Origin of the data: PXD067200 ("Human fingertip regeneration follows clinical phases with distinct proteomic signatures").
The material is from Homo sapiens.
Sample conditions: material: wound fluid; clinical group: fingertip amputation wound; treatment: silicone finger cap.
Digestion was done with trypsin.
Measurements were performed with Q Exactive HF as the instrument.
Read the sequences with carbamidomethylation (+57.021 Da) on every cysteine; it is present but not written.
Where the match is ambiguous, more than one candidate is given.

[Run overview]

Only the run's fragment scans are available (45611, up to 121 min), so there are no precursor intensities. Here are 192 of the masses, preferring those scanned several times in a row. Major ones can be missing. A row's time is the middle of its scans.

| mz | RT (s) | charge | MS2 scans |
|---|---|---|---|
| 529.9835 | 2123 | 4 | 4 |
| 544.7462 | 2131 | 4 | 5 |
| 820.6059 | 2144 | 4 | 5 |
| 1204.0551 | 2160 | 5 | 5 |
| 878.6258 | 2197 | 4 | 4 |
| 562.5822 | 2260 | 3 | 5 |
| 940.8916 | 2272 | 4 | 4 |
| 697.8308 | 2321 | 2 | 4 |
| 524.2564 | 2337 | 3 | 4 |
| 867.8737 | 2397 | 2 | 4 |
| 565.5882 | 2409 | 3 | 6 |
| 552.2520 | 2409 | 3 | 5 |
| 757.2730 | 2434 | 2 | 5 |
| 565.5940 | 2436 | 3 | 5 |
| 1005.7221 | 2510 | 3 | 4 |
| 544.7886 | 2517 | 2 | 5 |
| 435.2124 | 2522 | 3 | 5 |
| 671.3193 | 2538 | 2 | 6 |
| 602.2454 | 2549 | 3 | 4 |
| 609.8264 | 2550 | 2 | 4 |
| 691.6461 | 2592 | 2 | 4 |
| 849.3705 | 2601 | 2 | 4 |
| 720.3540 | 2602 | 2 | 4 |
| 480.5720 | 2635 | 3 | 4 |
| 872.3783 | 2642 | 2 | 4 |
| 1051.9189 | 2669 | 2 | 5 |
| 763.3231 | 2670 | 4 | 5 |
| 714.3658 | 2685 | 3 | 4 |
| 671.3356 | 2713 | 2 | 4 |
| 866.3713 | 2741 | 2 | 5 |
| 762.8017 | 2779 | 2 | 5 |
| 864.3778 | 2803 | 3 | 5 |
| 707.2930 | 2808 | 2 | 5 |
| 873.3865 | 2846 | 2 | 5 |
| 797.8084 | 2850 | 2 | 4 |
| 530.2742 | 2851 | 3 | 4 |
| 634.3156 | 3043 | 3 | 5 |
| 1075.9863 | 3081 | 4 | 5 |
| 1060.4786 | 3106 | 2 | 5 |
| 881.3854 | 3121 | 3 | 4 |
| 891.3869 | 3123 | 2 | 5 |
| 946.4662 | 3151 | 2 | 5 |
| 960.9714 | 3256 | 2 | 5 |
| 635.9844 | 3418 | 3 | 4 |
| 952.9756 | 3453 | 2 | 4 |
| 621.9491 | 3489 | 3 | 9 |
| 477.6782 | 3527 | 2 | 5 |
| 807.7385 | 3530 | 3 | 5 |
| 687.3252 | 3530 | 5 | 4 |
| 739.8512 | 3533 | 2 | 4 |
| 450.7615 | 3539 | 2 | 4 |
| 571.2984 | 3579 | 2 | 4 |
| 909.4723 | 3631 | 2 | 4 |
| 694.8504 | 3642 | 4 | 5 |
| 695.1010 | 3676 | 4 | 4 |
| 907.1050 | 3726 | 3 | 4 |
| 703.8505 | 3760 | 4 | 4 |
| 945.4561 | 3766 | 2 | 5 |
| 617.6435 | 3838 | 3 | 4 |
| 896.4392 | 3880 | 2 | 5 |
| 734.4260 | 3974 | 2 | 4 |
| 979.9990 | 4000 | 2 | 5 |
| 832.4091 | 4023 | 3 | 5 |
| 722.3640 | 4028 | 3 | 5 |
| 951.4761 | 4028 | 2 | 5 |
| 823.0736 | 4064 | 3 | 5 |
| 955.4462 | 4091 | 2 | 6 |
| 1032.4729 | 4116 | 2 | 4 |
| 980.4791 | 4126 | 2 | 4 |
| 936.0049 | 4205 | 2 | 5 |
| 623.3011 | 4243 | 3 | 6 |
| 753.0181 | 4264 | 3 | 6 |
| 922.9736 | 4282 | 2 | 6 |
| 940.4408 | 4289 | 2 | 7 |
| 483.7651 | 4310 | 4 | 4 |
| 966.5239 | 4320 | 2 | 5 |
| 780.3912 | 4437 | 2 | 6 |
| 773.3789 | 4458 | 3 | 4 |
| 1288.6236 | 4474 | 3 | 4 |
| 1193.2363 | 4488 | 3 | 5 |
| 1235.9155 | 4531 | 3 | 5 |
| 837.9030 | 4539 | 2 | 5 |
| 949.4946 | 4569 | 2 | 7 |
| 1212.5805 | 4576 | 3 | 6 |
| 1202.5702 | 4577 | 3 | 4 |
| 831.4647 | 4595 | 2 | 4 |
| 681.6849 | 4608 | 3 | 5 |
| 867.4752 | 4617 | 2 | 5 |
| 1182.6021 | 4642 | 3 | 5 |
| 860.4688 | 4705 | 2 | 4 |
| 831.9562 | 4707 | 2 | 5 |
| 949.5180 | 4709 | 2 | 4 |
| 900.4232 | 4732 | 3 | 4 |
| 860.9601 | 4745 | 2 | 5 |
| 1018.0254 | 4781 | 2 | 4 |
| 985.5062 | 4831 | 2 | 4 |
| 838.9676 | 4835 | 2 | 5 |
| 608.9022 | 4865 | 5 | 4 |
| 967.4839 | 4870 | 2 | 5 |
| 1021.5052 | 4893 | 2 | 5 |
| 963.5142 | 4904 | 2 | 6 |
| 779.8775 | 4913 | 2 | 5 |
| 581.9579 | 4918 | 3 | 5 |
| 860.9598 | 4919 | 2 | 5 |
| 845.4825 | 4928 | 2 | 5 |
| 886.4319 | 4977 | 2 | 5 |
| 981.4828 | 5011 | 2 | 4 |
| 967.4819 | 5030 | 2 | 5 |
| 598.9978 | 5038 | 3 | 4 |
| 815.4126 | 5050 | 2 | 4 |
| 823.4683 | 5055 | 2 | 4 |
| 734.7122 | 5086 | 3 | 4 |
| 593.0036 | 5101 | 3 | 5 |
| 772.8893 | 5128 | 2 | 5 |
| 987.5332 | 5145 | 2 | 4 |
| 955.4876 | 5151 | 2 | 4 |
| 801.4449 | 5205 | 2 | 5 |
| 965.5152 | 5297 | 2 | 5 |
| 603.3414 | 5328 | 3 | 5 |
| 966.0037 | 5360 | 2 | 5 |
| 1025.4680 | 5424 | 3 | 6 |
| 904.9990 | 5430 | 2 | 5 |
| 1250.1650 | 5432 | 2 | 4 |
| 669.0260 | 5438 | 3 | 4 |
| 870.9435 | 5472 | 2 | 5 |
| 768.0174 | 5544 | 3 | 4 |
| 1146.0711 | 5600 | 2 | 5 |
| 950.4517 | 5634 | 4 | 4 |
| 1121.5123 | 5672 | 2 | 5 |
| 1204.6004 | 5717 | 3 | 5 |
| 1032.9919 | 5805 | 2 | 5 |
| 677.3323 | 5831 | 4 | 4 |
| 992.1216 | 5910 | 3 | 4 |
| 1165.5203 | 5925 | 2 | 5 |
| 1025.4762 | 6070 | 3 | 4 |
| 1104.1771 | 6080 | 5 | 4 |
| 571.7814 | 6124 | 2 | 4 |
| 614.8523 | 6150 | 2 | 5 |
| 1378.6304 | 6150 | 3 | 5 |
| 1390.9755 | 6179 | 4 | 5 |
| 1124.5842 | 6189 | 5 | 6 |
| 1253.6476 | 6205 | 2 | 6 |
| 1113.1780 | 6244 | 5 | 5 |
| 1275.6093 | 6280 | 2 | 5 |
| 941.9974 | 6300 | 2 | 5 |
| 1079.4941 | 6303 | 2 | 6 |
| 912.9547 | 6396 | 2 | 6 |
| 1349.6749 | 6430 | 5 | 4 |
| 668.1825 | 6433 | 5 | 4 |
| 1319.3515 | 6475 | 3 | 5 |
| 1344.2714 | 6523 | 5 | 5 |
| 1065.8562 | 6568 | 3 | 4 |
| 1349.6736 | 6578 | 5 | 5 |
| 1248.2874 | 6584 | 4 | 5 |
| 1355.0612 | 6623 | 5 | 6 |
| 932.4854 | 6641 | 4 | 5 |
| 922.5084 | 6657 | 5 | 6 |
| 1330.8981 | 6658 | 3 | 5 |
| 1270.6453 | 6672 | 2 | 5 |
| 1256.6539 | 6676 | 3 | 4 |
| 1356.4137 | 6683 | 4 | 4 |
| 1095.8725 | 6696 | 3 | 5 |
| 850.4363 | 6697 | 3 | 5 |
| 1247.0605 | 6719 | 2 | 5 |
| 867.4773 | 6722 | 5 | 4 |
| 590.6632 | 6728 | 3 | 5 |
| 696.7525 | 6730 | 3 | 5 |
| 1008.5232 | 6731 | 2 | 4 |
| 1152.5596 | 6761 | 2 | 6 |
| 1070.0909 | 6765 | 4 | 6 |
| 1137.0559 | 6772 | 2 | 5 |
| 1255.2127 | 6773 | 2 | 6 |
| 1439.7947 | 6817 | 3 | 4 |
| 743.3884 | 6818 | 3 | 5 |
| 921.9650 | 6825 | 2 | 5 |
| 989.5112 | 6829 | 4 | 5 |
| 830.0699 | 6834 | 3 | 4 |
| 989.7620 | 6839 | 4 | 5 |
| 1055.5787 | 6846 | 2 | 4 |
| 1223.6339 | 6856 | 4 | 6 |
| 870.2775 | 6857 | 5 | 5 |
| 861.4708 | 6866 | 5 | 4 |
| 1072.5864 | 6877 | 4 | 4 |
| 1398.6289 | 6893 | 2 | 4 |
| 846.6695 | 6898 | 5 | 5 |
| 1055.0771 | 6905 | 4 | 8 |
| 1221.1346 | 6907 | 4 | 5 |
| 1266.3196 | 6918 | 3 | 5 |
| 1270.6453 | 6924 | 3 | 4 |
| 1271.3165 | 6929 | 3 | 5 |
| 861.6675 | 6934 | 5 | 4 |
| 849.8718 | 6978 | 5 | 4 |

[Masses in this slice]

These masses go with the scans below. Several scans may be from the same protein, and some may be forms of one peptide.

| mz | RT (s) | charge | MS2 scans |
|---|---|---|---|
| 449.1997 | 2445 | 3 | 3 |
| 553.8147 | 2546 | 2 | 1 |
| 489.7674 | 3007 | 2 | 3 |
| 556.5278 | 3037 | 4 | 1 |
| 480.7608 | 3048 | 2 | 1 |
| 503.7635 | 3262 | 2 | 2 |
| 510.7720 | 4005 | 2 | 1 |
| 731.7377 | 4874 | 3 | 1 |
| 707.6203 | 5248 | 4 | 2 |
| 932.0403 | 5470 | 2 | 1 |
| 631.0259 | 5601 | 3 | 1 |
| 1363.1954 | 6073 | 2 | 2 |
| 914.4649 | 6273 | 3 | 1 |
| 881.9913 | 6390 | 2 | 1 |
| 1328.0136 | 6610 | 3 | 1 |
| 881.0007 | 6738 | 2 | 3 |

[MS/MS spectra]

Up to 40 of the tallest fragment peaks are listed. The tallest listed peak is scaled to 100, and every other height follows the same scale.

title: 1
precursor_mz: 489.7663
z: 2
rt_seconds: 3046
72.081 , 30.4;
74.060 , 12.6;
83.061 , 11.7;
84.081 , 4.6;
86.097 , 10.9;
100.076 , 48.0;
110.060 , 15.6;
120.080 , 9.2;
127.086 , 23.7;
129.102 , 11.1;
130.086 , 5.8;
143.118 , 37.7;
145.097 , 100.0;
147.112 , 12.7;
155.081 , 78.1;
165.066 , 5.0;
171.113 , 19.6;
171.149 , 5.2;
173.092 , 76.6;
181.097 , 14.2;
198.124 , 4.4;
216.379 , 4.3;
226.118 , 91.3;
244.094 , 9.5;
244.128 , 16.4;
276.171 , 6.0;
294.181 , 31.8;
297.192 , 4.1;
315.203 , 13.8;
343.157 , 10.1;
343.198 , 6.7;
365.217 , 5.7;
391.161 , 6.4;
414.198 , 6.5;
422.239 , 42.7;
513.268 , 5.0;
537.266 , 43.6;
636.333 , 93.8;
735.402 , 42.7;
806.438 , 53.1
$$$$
Peptide: ATAVVDGAFK 0.99
Annotated peaks: 147.11 [y1]; 294.18 [y2]; 365.22 [y3]; 422.24 [y4]; 537.27 [y5]; 636.33 [y6]; 735.40 [y7]; 806.44 [y8]; 173.09 [b2]; 244.13 [b3]; 343.20 [b4]; 129.10 [y1-H2O]; 130.09 [y1-NH3]; 276.17 [y2-H2O]; 155.08 [b2-H2O]; 226.12 [b3-H2O]; 145.10 [a2]; 315.20 [a4]; 143.12 [internal AV-CO]; 171.11 [internal AV]; 244.09 [internal DGA]; 391.16 [internal DGAF]; 72.08 [immonium V]; 74.06 [immonium T]; 84.08 [immonium K-NH3]; 120.08 [immonium F]

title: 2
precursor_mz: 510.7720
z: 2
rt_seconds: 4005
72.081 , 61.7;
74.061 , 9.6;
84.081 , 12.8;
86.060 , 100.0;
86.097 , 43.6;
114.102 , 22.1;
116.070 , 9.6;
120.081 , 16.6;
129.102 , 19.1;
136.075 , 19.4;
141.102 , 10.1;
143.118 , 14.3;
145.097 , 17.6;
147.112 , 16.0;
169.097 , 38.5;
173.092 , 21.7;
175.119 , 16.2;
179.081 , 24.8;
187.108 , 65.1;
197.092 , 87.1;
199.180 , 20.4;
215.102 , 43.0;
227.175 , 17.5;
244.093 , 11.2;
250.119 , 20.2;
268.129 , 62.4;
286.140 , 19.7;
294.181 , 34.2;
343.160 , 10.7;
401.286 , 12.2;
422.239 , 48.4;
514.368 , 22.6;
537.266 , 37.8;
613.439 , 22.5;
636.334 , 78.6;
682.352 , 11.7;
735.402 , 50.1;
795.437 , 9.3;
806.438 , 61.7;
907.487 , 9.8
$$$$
Compared with scan 1, this peptide measures about 42.01 Da heavier. Recurring here: that scan's y1, y2, y4, y5, y6, y7 and y8. Moved by the same mass: that scan's b2 to 215.10, b3 to 286.14.
Peptide: [+42.0106]-ATAVVDGAFK 0.80
Annotated peaks: 147.11 [y1]; 294.18 [y2]; 422.24 [y4]; 537.27 [y5]; 636.33 [y6]; 735.40 [y7]; 806.44 [y8]; 907.49 [y9]; 215.10 [b2]; 286.14 [b3]; 129.10 [y1-H2O]; 197.09 [b2-H2O]; 268.13 [b3-H2O]; 86.06 [a1]; 187.11 [a2]; 145.10 [internal TA-CO]; 173.09 [internal TA]; 244.09 [internal DGA]; 343.16 [internal VDGA]; 72.08 [immonium V]; 74.06 [immonium T]; 84.08 [immonium K-NH3]; 120.08 [immonium F]

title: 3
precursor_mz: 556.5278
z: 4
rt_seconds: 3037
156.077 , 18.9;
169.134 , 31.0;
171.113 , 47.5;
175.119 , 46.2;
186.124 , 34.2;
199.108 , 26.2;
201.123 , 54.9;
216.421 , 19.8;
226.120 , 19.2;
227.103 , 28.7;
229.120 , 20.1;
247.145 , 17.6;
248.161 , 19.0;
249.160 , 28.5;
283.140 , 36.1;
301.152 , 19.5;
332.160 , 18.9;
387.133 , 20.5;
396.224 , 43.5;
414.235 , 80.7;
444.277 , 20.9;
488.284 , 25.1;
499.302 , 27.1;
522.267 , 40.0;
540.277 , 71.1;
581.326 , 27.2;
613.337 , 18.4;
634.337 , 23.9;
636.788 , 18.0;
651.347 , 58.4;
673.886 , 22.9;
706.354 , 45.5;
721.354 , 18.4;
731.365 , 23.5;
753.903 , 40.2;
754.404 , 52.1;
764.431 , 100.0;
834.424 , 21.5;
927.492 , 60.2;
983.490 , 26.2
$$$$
Peptide: KPVDEYKDCHLAQVPSHTV 0.60
Annotated peaks: 540.28 [y5]; 636.79 [b10^2+]; 201.12 [y2-H2O]; 522.27 [y5-H2O]

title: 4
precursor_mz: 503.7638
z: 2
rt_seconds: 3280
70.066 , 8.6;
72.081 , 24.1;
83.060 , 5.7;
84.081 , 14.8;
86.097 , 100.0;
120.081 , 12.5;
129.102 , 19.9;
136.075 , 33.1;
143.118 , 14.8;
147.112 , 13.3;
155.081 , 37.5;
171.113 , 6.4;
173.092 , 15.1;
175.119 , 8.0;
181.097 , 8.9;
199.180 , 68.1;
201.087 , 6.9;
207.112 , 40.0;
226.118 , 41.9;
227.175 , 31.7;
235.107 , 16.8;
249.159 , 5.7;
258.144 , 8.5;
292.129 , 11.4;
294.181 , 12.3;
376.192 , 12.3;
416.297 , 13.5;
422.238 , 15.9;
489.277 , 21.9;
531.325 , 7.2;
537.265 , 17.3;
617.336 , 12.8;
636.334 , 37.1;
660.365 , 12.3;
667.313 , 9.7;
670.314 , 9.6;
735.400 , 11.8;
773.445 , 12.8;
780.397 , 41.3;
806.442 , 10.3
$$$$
Peptide: [+27.9949]-ATAVVDGAFK 0.40; alternatively AT[+27.9949]AVVDGAFK 0.40
Localization is not certain.
Annotated peaks under the best match: 147.11 [y1]; 294.18 [y2]; 422.24 [y4]; 537.27 [y5]; 636.33 [y6]; 735.40 [y7]; 806.44 [y8]; 201.09 [b2]; 129.10 [y1-H2O]; 173.09 [a2]; 72.08 [immonium V]; 84.08 [immonium K-NH3]; 120.08 [immonium F]

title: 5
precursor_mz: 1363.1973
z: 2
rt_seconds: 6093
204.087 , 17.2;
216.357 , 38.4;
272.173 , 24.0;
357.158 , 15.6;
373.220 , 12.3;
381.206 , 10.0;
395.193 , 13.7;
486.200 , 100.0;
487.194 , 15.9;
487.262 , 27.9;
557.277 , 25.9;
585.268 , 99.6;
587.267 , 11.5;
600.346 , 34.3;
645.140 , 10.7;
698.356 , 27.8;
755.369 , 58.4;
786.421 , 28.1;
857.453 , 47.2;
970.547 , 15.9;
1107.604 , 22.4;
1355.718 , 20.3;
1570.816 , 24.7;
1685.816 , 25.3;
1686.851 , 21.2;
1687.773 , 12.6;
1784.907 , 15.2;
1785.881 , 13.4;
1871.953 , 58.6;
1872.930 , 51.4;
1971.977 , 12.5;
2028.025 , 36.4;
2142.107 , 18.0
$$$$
Peptide: [+26.0157]-LGCEVLGVSVDSQFTHLAWINTPR 0.90
Annotated peaks: 272.17 [y2]; 373.22 [y3]; 487.26 [y4]; 600.35 [y5]; 786.42 [y6]; 857.45 [y7]; 970.55 [y8]; 1107.60 [y9]; 1355.72 [y11]; 1570.82 [y13]; 1685.82 [y14]; 1784.91 [y15]; 1871.95 [y16]; 2028.03 [y18]; 357.16 [b3]; 486.20 [b4]; 585.27 [b5]; 698.36 [b6]; 755.37 [b7]; 557.28 [a5]

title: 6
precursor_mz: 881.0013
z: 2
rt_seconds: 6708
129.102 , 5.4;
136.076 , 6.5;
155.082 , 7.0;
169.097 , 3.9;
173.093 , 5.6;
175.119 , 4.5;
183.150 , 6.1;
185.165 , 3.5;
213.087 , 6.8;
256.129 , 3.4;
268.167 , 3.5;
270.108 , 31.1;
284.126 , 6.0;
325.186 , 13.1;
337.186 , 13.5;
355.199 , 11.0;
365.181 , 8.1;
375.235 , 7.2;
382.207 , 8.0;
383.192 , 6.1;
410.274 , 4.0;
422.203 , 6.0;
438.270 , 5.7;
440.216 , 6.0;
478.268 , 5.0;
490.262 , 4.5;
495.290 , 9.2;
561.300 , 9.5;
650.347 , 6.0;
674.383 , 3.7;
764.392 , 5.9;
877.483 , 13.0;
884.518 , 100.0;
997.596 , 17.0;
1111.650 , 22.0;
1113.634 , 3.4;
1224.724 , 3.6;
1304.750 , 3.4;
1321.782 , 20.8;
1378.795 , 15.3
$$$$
Peptide: [+26.0157]-EGGLGPLNIPLLADVTR 0.80
Annotated peaks: 175.12 [y1]; 375.24 [y3]; 490.26 [y4]; 561.30 [y5]; 674.38 [y6]; 884.52 [y8]; 997.60 [y9]; 1111.65 [y10]; 1224.72 [y11]; 1321.78 [y12]; 1378.80 [y13]; 213.09 [b2]; 270.11 [b3]; 383.19 [b4]; 440.22 [b5]; 650.35 [b7]; 764.39 [b8]; 877.48 [b9]; 1304.75 [y12-NH3]; 365.18 [b4-H2O]; 422.20 [b5-H2O]; 355.20 [a4]; 155.08 [internal GP]; 268.17 [internal LGP]; 325.19 [internal PLN]; 382.21 [internal GPLN]; 438.27 [internal PLNI]

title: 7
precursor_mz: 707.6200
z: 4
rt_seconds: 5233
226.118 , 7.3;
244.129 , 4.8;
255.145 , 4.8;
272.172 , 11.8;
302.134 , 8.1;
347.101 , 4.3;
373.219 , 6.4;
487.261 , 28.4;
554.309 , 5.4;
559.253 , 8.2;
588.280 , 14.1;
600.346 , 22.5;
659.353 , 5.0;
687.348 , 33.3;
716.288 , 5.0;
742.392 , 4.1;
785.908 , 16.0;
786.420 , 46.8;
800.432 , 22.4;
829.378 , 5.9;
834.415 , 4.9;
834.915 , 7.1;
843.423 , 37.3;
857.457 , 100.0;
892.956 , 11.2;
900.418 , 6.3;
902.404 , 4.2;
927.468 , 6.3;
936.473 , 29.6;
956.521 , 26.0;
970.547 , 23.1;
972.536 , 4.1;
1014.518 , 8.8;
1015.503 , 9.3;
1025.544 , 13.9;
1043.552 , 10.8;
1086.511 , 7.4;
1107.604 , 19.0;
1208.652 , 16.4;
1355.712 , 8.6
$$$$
Compared with scan 5, this peptide measures about 102.07 Da heavier. Recurring here: that scan's y2, y3, y4, y5, y6, y8, y9 and y11. Shifted by that mass: that scan's b4 to 588.28 (b5 here), b5 to 687.35 (b6 here), b6 to 800.43 (b7 here), b7 to 857.46 (b8 here).
Peptide: KLGCEVLGVSVDSQFTHLAWINTPR 0.99
Annotated peaks: 272.17 [y2]; 373.22 [y3]; 487.26 [y4]; 600.35 [y5]; 786.42 [y6]; 970.55 [y8]; 1107.60 [y9]; 554.31 [y9^2+]; 1208.65 [y10]; 1355.71 [y11]; 742.39 [y12^2+]; 785.91 [y13^2+]; 843.42 [y14^2+]; 892.96 [y15^2+]; 936.47 [y16^2+]; 1014.52 [y18^2+]; 588.28 [b5]; 687.35 [b6]; 800.43 [b7]; 857.46 [b8]; 956.52 [b9]; 1043.55 [b10]; 255.15 [y2-NH3]; 834.42 [y14-H2O^2+]; 834.92 [y14-NH3^2+]; 927.47 [y16-H2O^2+]; 1025.54 [b10-H2O]; 659.35 [a6]; 226.12 [internal GVS-H2O]; 244.13 [internal GVS]; 302.13 [internal SVD]; 347.10 [internal GCE]

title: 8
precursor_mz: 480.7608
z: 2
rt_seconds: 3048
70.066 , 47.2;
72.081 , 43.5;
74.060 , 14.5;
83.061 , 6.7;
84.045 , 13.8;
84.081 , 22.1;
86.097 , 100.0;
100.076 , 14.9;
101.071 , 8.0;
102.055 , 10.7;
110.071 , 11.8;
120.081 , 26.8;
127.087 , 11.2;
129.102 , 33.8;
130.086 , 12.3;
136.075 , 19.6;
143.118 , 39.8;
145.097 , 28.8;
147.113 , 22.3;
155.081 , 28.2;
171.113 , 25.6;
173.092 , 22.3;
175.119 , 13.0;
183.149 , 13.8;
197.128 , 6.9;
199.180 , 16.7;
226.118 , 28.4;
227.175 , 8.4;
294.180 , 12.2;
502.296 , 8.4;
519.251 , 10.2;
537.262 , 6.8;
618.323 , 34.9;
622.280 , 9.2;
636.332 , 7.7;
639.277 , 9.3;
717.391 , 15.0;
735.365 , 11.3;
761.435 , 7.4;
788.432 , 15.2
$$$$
Peptide: unknown

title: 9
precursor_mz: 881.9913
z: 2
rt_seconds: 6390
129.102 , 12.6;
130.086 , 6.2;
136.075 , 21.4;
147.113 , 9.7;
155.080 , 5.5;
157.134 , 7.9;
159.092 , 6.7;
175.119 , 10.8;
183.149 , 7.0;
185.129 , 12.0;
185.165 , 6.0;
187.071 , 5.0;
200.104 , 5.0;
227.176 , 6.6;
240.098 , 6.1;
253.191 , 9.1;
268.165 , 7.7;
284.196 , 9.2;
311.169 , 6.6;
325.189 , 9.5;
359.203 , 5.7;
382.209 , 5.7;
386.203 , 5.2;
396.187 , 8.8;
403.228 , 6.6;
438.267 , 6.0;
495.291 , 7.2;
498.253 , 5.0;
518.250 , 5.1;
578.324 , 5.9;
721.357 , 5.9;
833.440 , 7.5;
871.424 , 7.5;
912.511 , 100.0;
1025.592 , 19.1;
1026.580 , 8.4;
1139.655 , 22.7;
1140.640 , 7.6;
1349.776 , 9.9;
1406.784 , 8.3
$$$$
Peptide: EGGLGPLNIPLLADVT[+27.9949]R 0.90
Annotated peaks: 175.12 [y1]; 403.23 [y3]; 518.25 [y4]; 912.51 [y8]; 1025.59 [y9]; 1139.66 [y10]; 1349.78 [y12]; 1406.78 [y13]; 187.07 [b2]; 386.20 [y3-NH3]; 396.19 [b5-H2O]; 721.36 [b8-NH3]; 833.44 [b9-H2O]; 155.08 [internal GP]; 157.13 [internal LA-CO]; 185.13 [internal LA]; 227.18 [internal LL]; 268.17 [internal LGP]; 382.21 [internal GPLN]; 438.27 [internal PLNI]

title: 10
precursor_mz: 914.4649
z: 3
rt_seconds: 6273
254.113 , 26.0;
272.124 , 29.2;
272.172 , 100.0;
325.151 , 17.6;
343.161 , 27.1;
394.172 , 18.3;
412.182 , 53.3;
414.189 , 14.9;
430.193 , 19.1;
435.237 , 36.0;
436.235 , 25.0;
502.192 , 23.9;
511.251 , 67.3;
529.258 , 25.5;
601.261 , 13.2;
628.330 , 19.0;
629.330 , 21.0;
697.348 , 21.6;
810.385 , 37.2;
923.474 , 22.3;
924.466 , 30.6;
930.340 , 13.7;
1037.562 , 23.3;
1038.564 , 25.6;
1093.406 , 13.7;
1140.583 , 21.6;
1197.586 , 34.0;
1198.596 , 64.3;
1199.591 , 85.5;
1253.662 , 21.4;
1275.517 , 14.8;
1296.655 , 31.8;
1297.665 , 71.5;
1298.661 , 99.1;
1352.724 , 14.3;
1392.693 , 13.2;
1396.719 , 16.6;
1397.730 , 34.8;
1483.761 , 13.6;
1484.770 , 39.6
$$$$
Peptide: no confident match

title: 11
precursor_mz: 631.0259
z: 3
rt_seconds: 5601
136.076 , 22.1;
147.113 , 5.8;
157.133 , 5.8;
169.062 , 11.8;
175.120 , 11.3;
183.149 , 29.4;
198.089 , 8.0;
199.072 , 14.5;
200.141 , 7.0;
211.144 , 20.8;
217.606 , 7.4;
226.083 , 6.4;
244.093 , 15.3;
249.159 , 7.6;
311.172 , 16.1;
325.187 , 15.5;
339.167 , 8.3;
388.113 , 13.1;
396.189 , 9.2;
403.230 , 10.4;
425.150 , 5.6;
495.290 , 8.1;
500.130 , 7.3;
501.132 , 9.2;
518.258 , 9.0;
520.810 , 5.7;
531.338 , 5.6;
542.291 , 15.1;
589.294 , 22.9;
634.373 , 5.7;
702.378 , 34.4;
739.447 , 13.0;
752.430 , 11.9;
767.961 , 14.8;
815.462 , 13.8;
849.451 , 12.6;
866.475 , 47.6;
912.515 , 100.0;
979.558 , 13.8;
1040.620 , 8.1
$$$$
Against scan 9, this peptide measures about 128.09 Da heavier. Recurring here: scan 9's y1, y3, y4 and y8.
Peptide: KEGGLGPLNIPLLADVT[+27.9949]R 0.85
Annotated peaks: 175.12 [y1]; 403.23 [y3]; 518.26 [y4]; 589.29 [y5]; 702.38 [y6]; 815.46 [y7]; 912.52 [y8]; 542.29 [b6]; 752.43 [b8]; 866.48 [b9]; 979.56 [b10]; 311.17 [b7-H2O^2+]; 849.45 [b9-NH3]; 183.15 [internal PL-CO]; 211.14 [internal PL]; 226.08 [internal EGG-H2O]; 244.09 [internal EGG]; 325.19 [internal PLN]

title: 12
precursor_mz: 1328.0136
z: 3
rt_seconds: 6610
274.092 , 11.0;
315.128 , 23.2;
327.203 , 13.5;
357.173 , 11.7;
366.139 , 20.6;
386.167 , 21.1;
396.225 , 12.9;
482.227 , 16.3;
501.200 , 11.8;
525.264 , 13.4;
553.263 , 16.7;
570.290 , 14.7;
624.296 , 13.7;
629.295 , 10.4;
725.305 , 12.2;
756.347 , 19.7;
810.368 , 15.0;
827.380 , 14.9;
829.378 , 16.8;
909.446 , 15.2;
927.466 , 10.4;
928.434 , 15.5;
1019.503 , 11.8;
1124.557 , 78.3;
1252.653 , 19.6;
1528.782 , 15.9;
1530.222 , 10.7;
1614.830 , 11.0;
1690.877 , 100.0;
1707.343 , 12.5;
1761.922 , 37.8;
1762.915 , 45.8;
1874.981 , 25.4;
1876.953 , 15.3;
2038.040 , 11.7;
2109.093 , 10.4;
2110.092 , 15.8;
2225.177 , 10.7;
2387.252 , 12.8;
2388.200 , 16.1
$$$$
Peptide: AIAANEADAVTLDAGLVYDAYLAPNNLKPVVAEFYGS[+27.9949]K 0.40
Annotated peaks: 482.23 [y4]; 629.30 [y5]; 829.38 [y7]; 928.43 [y8]; 1124.56 [y10]; 1252.65 [y11]; 1690.88 [y15]; 1761.92 [y16]; 1874.98 [y17]; 2038.04 [y18]; 2109.09 [y19]; 1528.78 [y28^2+]; 327.20 [b4]; 570.29 [b6]; 756.35 [b8]; 827.38 [b9]; 553.26 [b6-NH3]; 624.30 [b7-NH3]; 810.37 [b9-NH3]; 909.45 [b10-NH3]; 315.13 [internal ANE]; 357.17 [internal ADAV]; 386.17 [internal AANE]; 396.23 [internal LAPN]; 1762.92 [y16 iso1]; 2110.09 [y19 iso1]

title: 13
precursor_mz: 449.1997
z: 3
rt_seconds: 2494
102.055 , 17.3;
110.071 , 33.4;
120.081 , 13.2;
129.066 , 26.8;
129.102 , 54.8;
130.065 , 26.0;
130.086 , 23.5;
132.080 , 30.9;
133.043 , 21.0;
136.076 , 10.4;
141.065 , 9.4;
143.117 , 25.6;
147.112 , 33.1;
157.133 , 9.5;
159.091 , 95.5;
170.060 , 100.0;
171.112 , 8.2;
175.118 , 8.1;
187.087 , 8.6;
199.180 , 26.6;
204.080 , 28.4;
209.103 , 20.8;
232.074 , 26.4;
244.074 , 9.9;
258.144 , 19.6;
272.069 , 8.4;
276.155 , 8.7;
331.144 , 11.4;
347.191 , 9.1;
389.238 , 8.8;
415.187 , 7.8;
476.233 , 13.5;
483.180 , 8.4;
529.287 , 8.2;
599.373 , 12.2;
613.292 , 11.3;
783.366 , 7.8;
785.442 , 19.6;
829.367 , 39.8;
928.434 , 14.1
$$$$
Peptide: WCAVSEHEAT[+27.9949]K 0.90
Annotated peaks: 147.11 [y1]; 276.16 [y2]; 347.19 [y3]; 476.23 [y4]; 613.29 [y5]; 829.37 [y7]; 415.19 [y7^2+]; 928.43 [y8]; 129.10 [y1-H2O]; 130.09 [y1-NH3]; 258.14 [y2-H2O]; 331.14 [internal CAV]; 483.18 [internal SEHE]; 102.06 [immonium E]; 110.07 [immonium H]; 133.04 [immonium C(cam)]; 159.09 [immonium W]

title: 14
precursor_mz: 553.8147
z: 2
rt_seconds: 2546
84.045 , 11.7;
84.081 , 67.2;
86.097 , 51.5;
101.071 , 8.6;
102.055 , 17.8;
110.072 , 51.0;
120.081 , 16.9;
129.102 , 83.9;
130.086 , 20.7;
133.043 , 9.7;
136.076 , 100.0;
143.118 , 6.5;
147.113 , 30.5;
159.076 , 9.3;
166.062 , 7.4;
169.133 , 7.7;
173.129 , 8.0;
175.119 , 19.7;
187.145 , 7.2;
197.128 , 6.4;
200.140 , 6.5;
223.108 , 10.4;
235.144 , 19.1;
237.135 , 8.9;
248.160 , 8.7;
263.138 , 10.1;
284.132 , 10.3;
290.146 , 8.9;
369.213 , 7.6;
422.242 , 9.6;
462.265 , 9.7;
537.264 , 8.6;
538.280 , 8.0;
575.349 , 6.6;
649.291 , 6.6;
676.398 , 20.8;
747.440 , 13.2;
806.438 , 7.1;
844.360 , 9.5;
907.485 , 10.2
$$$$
Compared with scan 1, this peptide measures about 128.10 Da heavier. Recurring here: that scan's y1, y4, y5 and y8.
Peptide: KATAVVDGAFK 0.90
Annotated peaks: 147.11 [y1]; 422.24 [y4]; 537.26 [y5]; 806.44 [y8]; 907.49 [y9]; 200.14 [b2]; 129.10 [y1-H2O]; 130.09 [y1-NH3]; 84.08 [immonium K-NH3]; 120.08 [immonium F]

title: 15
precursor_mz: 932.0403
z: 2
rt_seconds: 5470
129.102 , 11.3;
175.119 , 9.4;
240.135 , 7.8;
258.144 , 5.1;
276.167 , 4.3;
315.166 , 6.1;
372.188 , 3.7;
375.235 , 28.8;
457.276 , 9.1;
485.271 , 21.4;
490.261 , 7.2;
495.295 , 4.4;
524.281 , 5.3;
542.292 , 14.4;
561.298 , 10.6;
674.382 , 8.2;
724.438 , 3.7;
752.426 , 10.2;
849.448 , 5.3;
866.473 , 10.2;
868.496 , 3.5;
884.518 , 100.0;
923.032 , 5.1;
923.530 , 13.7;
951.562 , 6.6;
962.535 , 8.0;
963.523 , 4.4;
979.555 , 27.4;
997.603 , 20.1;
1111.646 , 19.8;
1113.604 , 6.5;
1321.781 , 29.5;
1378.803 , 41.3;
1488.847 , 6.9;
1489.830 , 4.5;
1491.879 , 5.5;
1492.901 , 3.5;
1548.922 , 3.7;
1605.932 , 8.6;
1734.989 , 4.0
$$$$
Relative to scan 11, the neutral mass is about 27.99 Da lighter. The peaks in common include that scan's b6, b8, b9, b10 and y1. Moved by the same mass: that scan's y3 to 375.24, y4 to 490.26, y5 to 561.30, y6 to 674.38, y8 to 884.52.
Peptide: KEGGLGPLNIPLLADVTR 0.99
Annotated peaks: 175.12 [y1]; 276.17 [y2]; 375.24 [y3]; 490.26 [y4]; 561.30 [y5]; 674.38 [y6]; 884.52 [y8]; 997.60 [y9]; 1111.65 [y10]; 1321.78 [y12]; 1378.80 [y13]; 1491.88 [y14]; 1548.92 [y15]; 1605.93 [y16]; 258.14 [b2]; 315.17 [b3]; 372.19 [b4]; 485.27 [b5]; 542.29 [b6]; 752.43 [b8]; 866.47 [b9]; 979.56 [b10]; 1488.85 [b15]; 240.14 [b2-H2O]; 524.28 [b6-H2O]; 849.45 [b9-NH3]; 962.54 [b10-NH3]; 457.28 [a5]; 724.44 [a8]; 951.56 [a10]; 923.03 [p-H2O^2+]; 923.53 [p-NH3^2+]

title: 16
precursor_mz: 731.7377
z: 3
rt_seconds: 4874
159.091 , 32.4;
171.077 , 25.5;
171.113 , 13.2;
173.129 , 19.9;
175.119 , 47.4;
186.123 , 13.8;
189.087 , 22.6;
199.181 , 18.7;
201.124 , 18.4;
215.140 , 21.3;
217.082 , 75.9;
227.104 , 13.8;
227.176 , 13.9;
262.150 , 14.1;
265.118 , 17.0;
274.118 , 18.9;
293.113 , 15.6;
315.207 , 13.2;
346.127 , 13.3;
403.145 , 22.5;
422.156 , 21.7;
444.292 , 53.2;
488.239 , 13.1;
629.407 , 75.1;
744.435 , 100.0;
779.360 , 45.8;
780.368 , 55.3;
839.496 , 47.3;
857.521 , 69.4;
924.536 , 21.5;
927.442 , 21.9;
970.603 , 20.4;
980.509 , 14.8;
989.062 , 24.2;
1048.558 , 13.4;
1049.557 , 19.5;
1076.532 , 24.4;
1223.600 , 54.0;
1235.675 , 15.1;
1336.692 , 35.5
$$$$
Peptide: TDEGIAYRGLFIIDGKGVLR 0.99
Annotated peaks: 175.12 [y1]; 444.29 [y4]; 629.41 [y6]; 315.21 [y6^2+]; 744.44 [y7]; 857.52 [y8]; 970.60 [y9]; 839.50 [y15^2+]; 924.54 [y17^2+]; 989.06 [y18^2+]; 217.08 [b2]; 346.13 [b3]; 403.15 [b4]; 1076.53 [b10]; 1223.60 [b11]; 1336.69 [b12]; 189.09 [a2]; 171.11 [internal GI]; 186.12 [internal GK]; 199.18 [internal II-CO]; 227.18 [internal II]

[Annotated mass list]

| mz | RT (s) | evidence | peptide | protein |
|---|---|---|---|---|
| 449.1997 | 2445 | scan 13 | WCAVSEHEAT[+27.9949]K | TF |
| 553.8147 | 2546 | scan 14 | KATAVVDGAFK | PRDX2 |
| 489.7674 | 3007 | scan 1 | ATAVVDGAFK | PRDX2 |
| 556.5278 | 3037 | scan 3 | KPVDEYKDCHLAQVPSHTV (uncertain) | TF, if the peptide is right |
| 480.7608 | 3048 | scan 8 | unknown | - |
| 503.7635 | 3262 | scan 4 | [+27.9949]-ATAVVDGAFK (only a guess) | PRDX2, if the peptide is right |
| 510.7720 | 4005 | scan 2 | [+42.0106]-ATAVVDGAFK (uncertain) | PRDX2, if the peptide is right |
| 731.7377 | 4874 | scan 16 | TDEGIAYRGLFIIDGKGVLR | PRDX2 |
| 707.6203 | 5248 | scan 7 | KLGCEVLGVSVDSQFTHLAWINTPR | PRDX2 |
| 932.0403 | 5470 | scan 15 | KEGGLGPLNIPLLADVTR | PRDX2 |
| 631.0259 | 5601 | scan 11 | KEGGLGPLNIPLLADVT[+27.9949]R | PRDX2 |
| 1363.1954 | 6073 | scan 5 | [+26.0157]-LGCEVLGVSVDSQFTHLAWINTPR | PRDX2 |
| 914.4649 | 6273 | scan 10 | unknown | - |
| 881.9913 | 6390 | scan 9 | EGGLGPLNIPLLADVT[+27.9949]R | PRDX2 |
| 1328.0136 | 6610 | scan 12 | AIAANEADAVTLDAGLVYDAYLAPNNLKPVVAEFYGS[+27.9949]K (only a guess) | TF, if the peptide is right |
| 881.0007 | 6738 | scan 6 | [+26.0157]-EGGLGPLNIPLLADVTR (uncertain) | PRDX2, if the peptide is right |

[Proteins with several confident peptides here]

- Scans 1, 5, 7, 9, 11, 14, 15 and 16: 7 peptides of Peroxiredoxin-2 (PRDX2, P32119). These scans cover residues 16-26, 67-109 and 120-139 of its 198 residues. Scans 2, 4 and 6 may belong here too.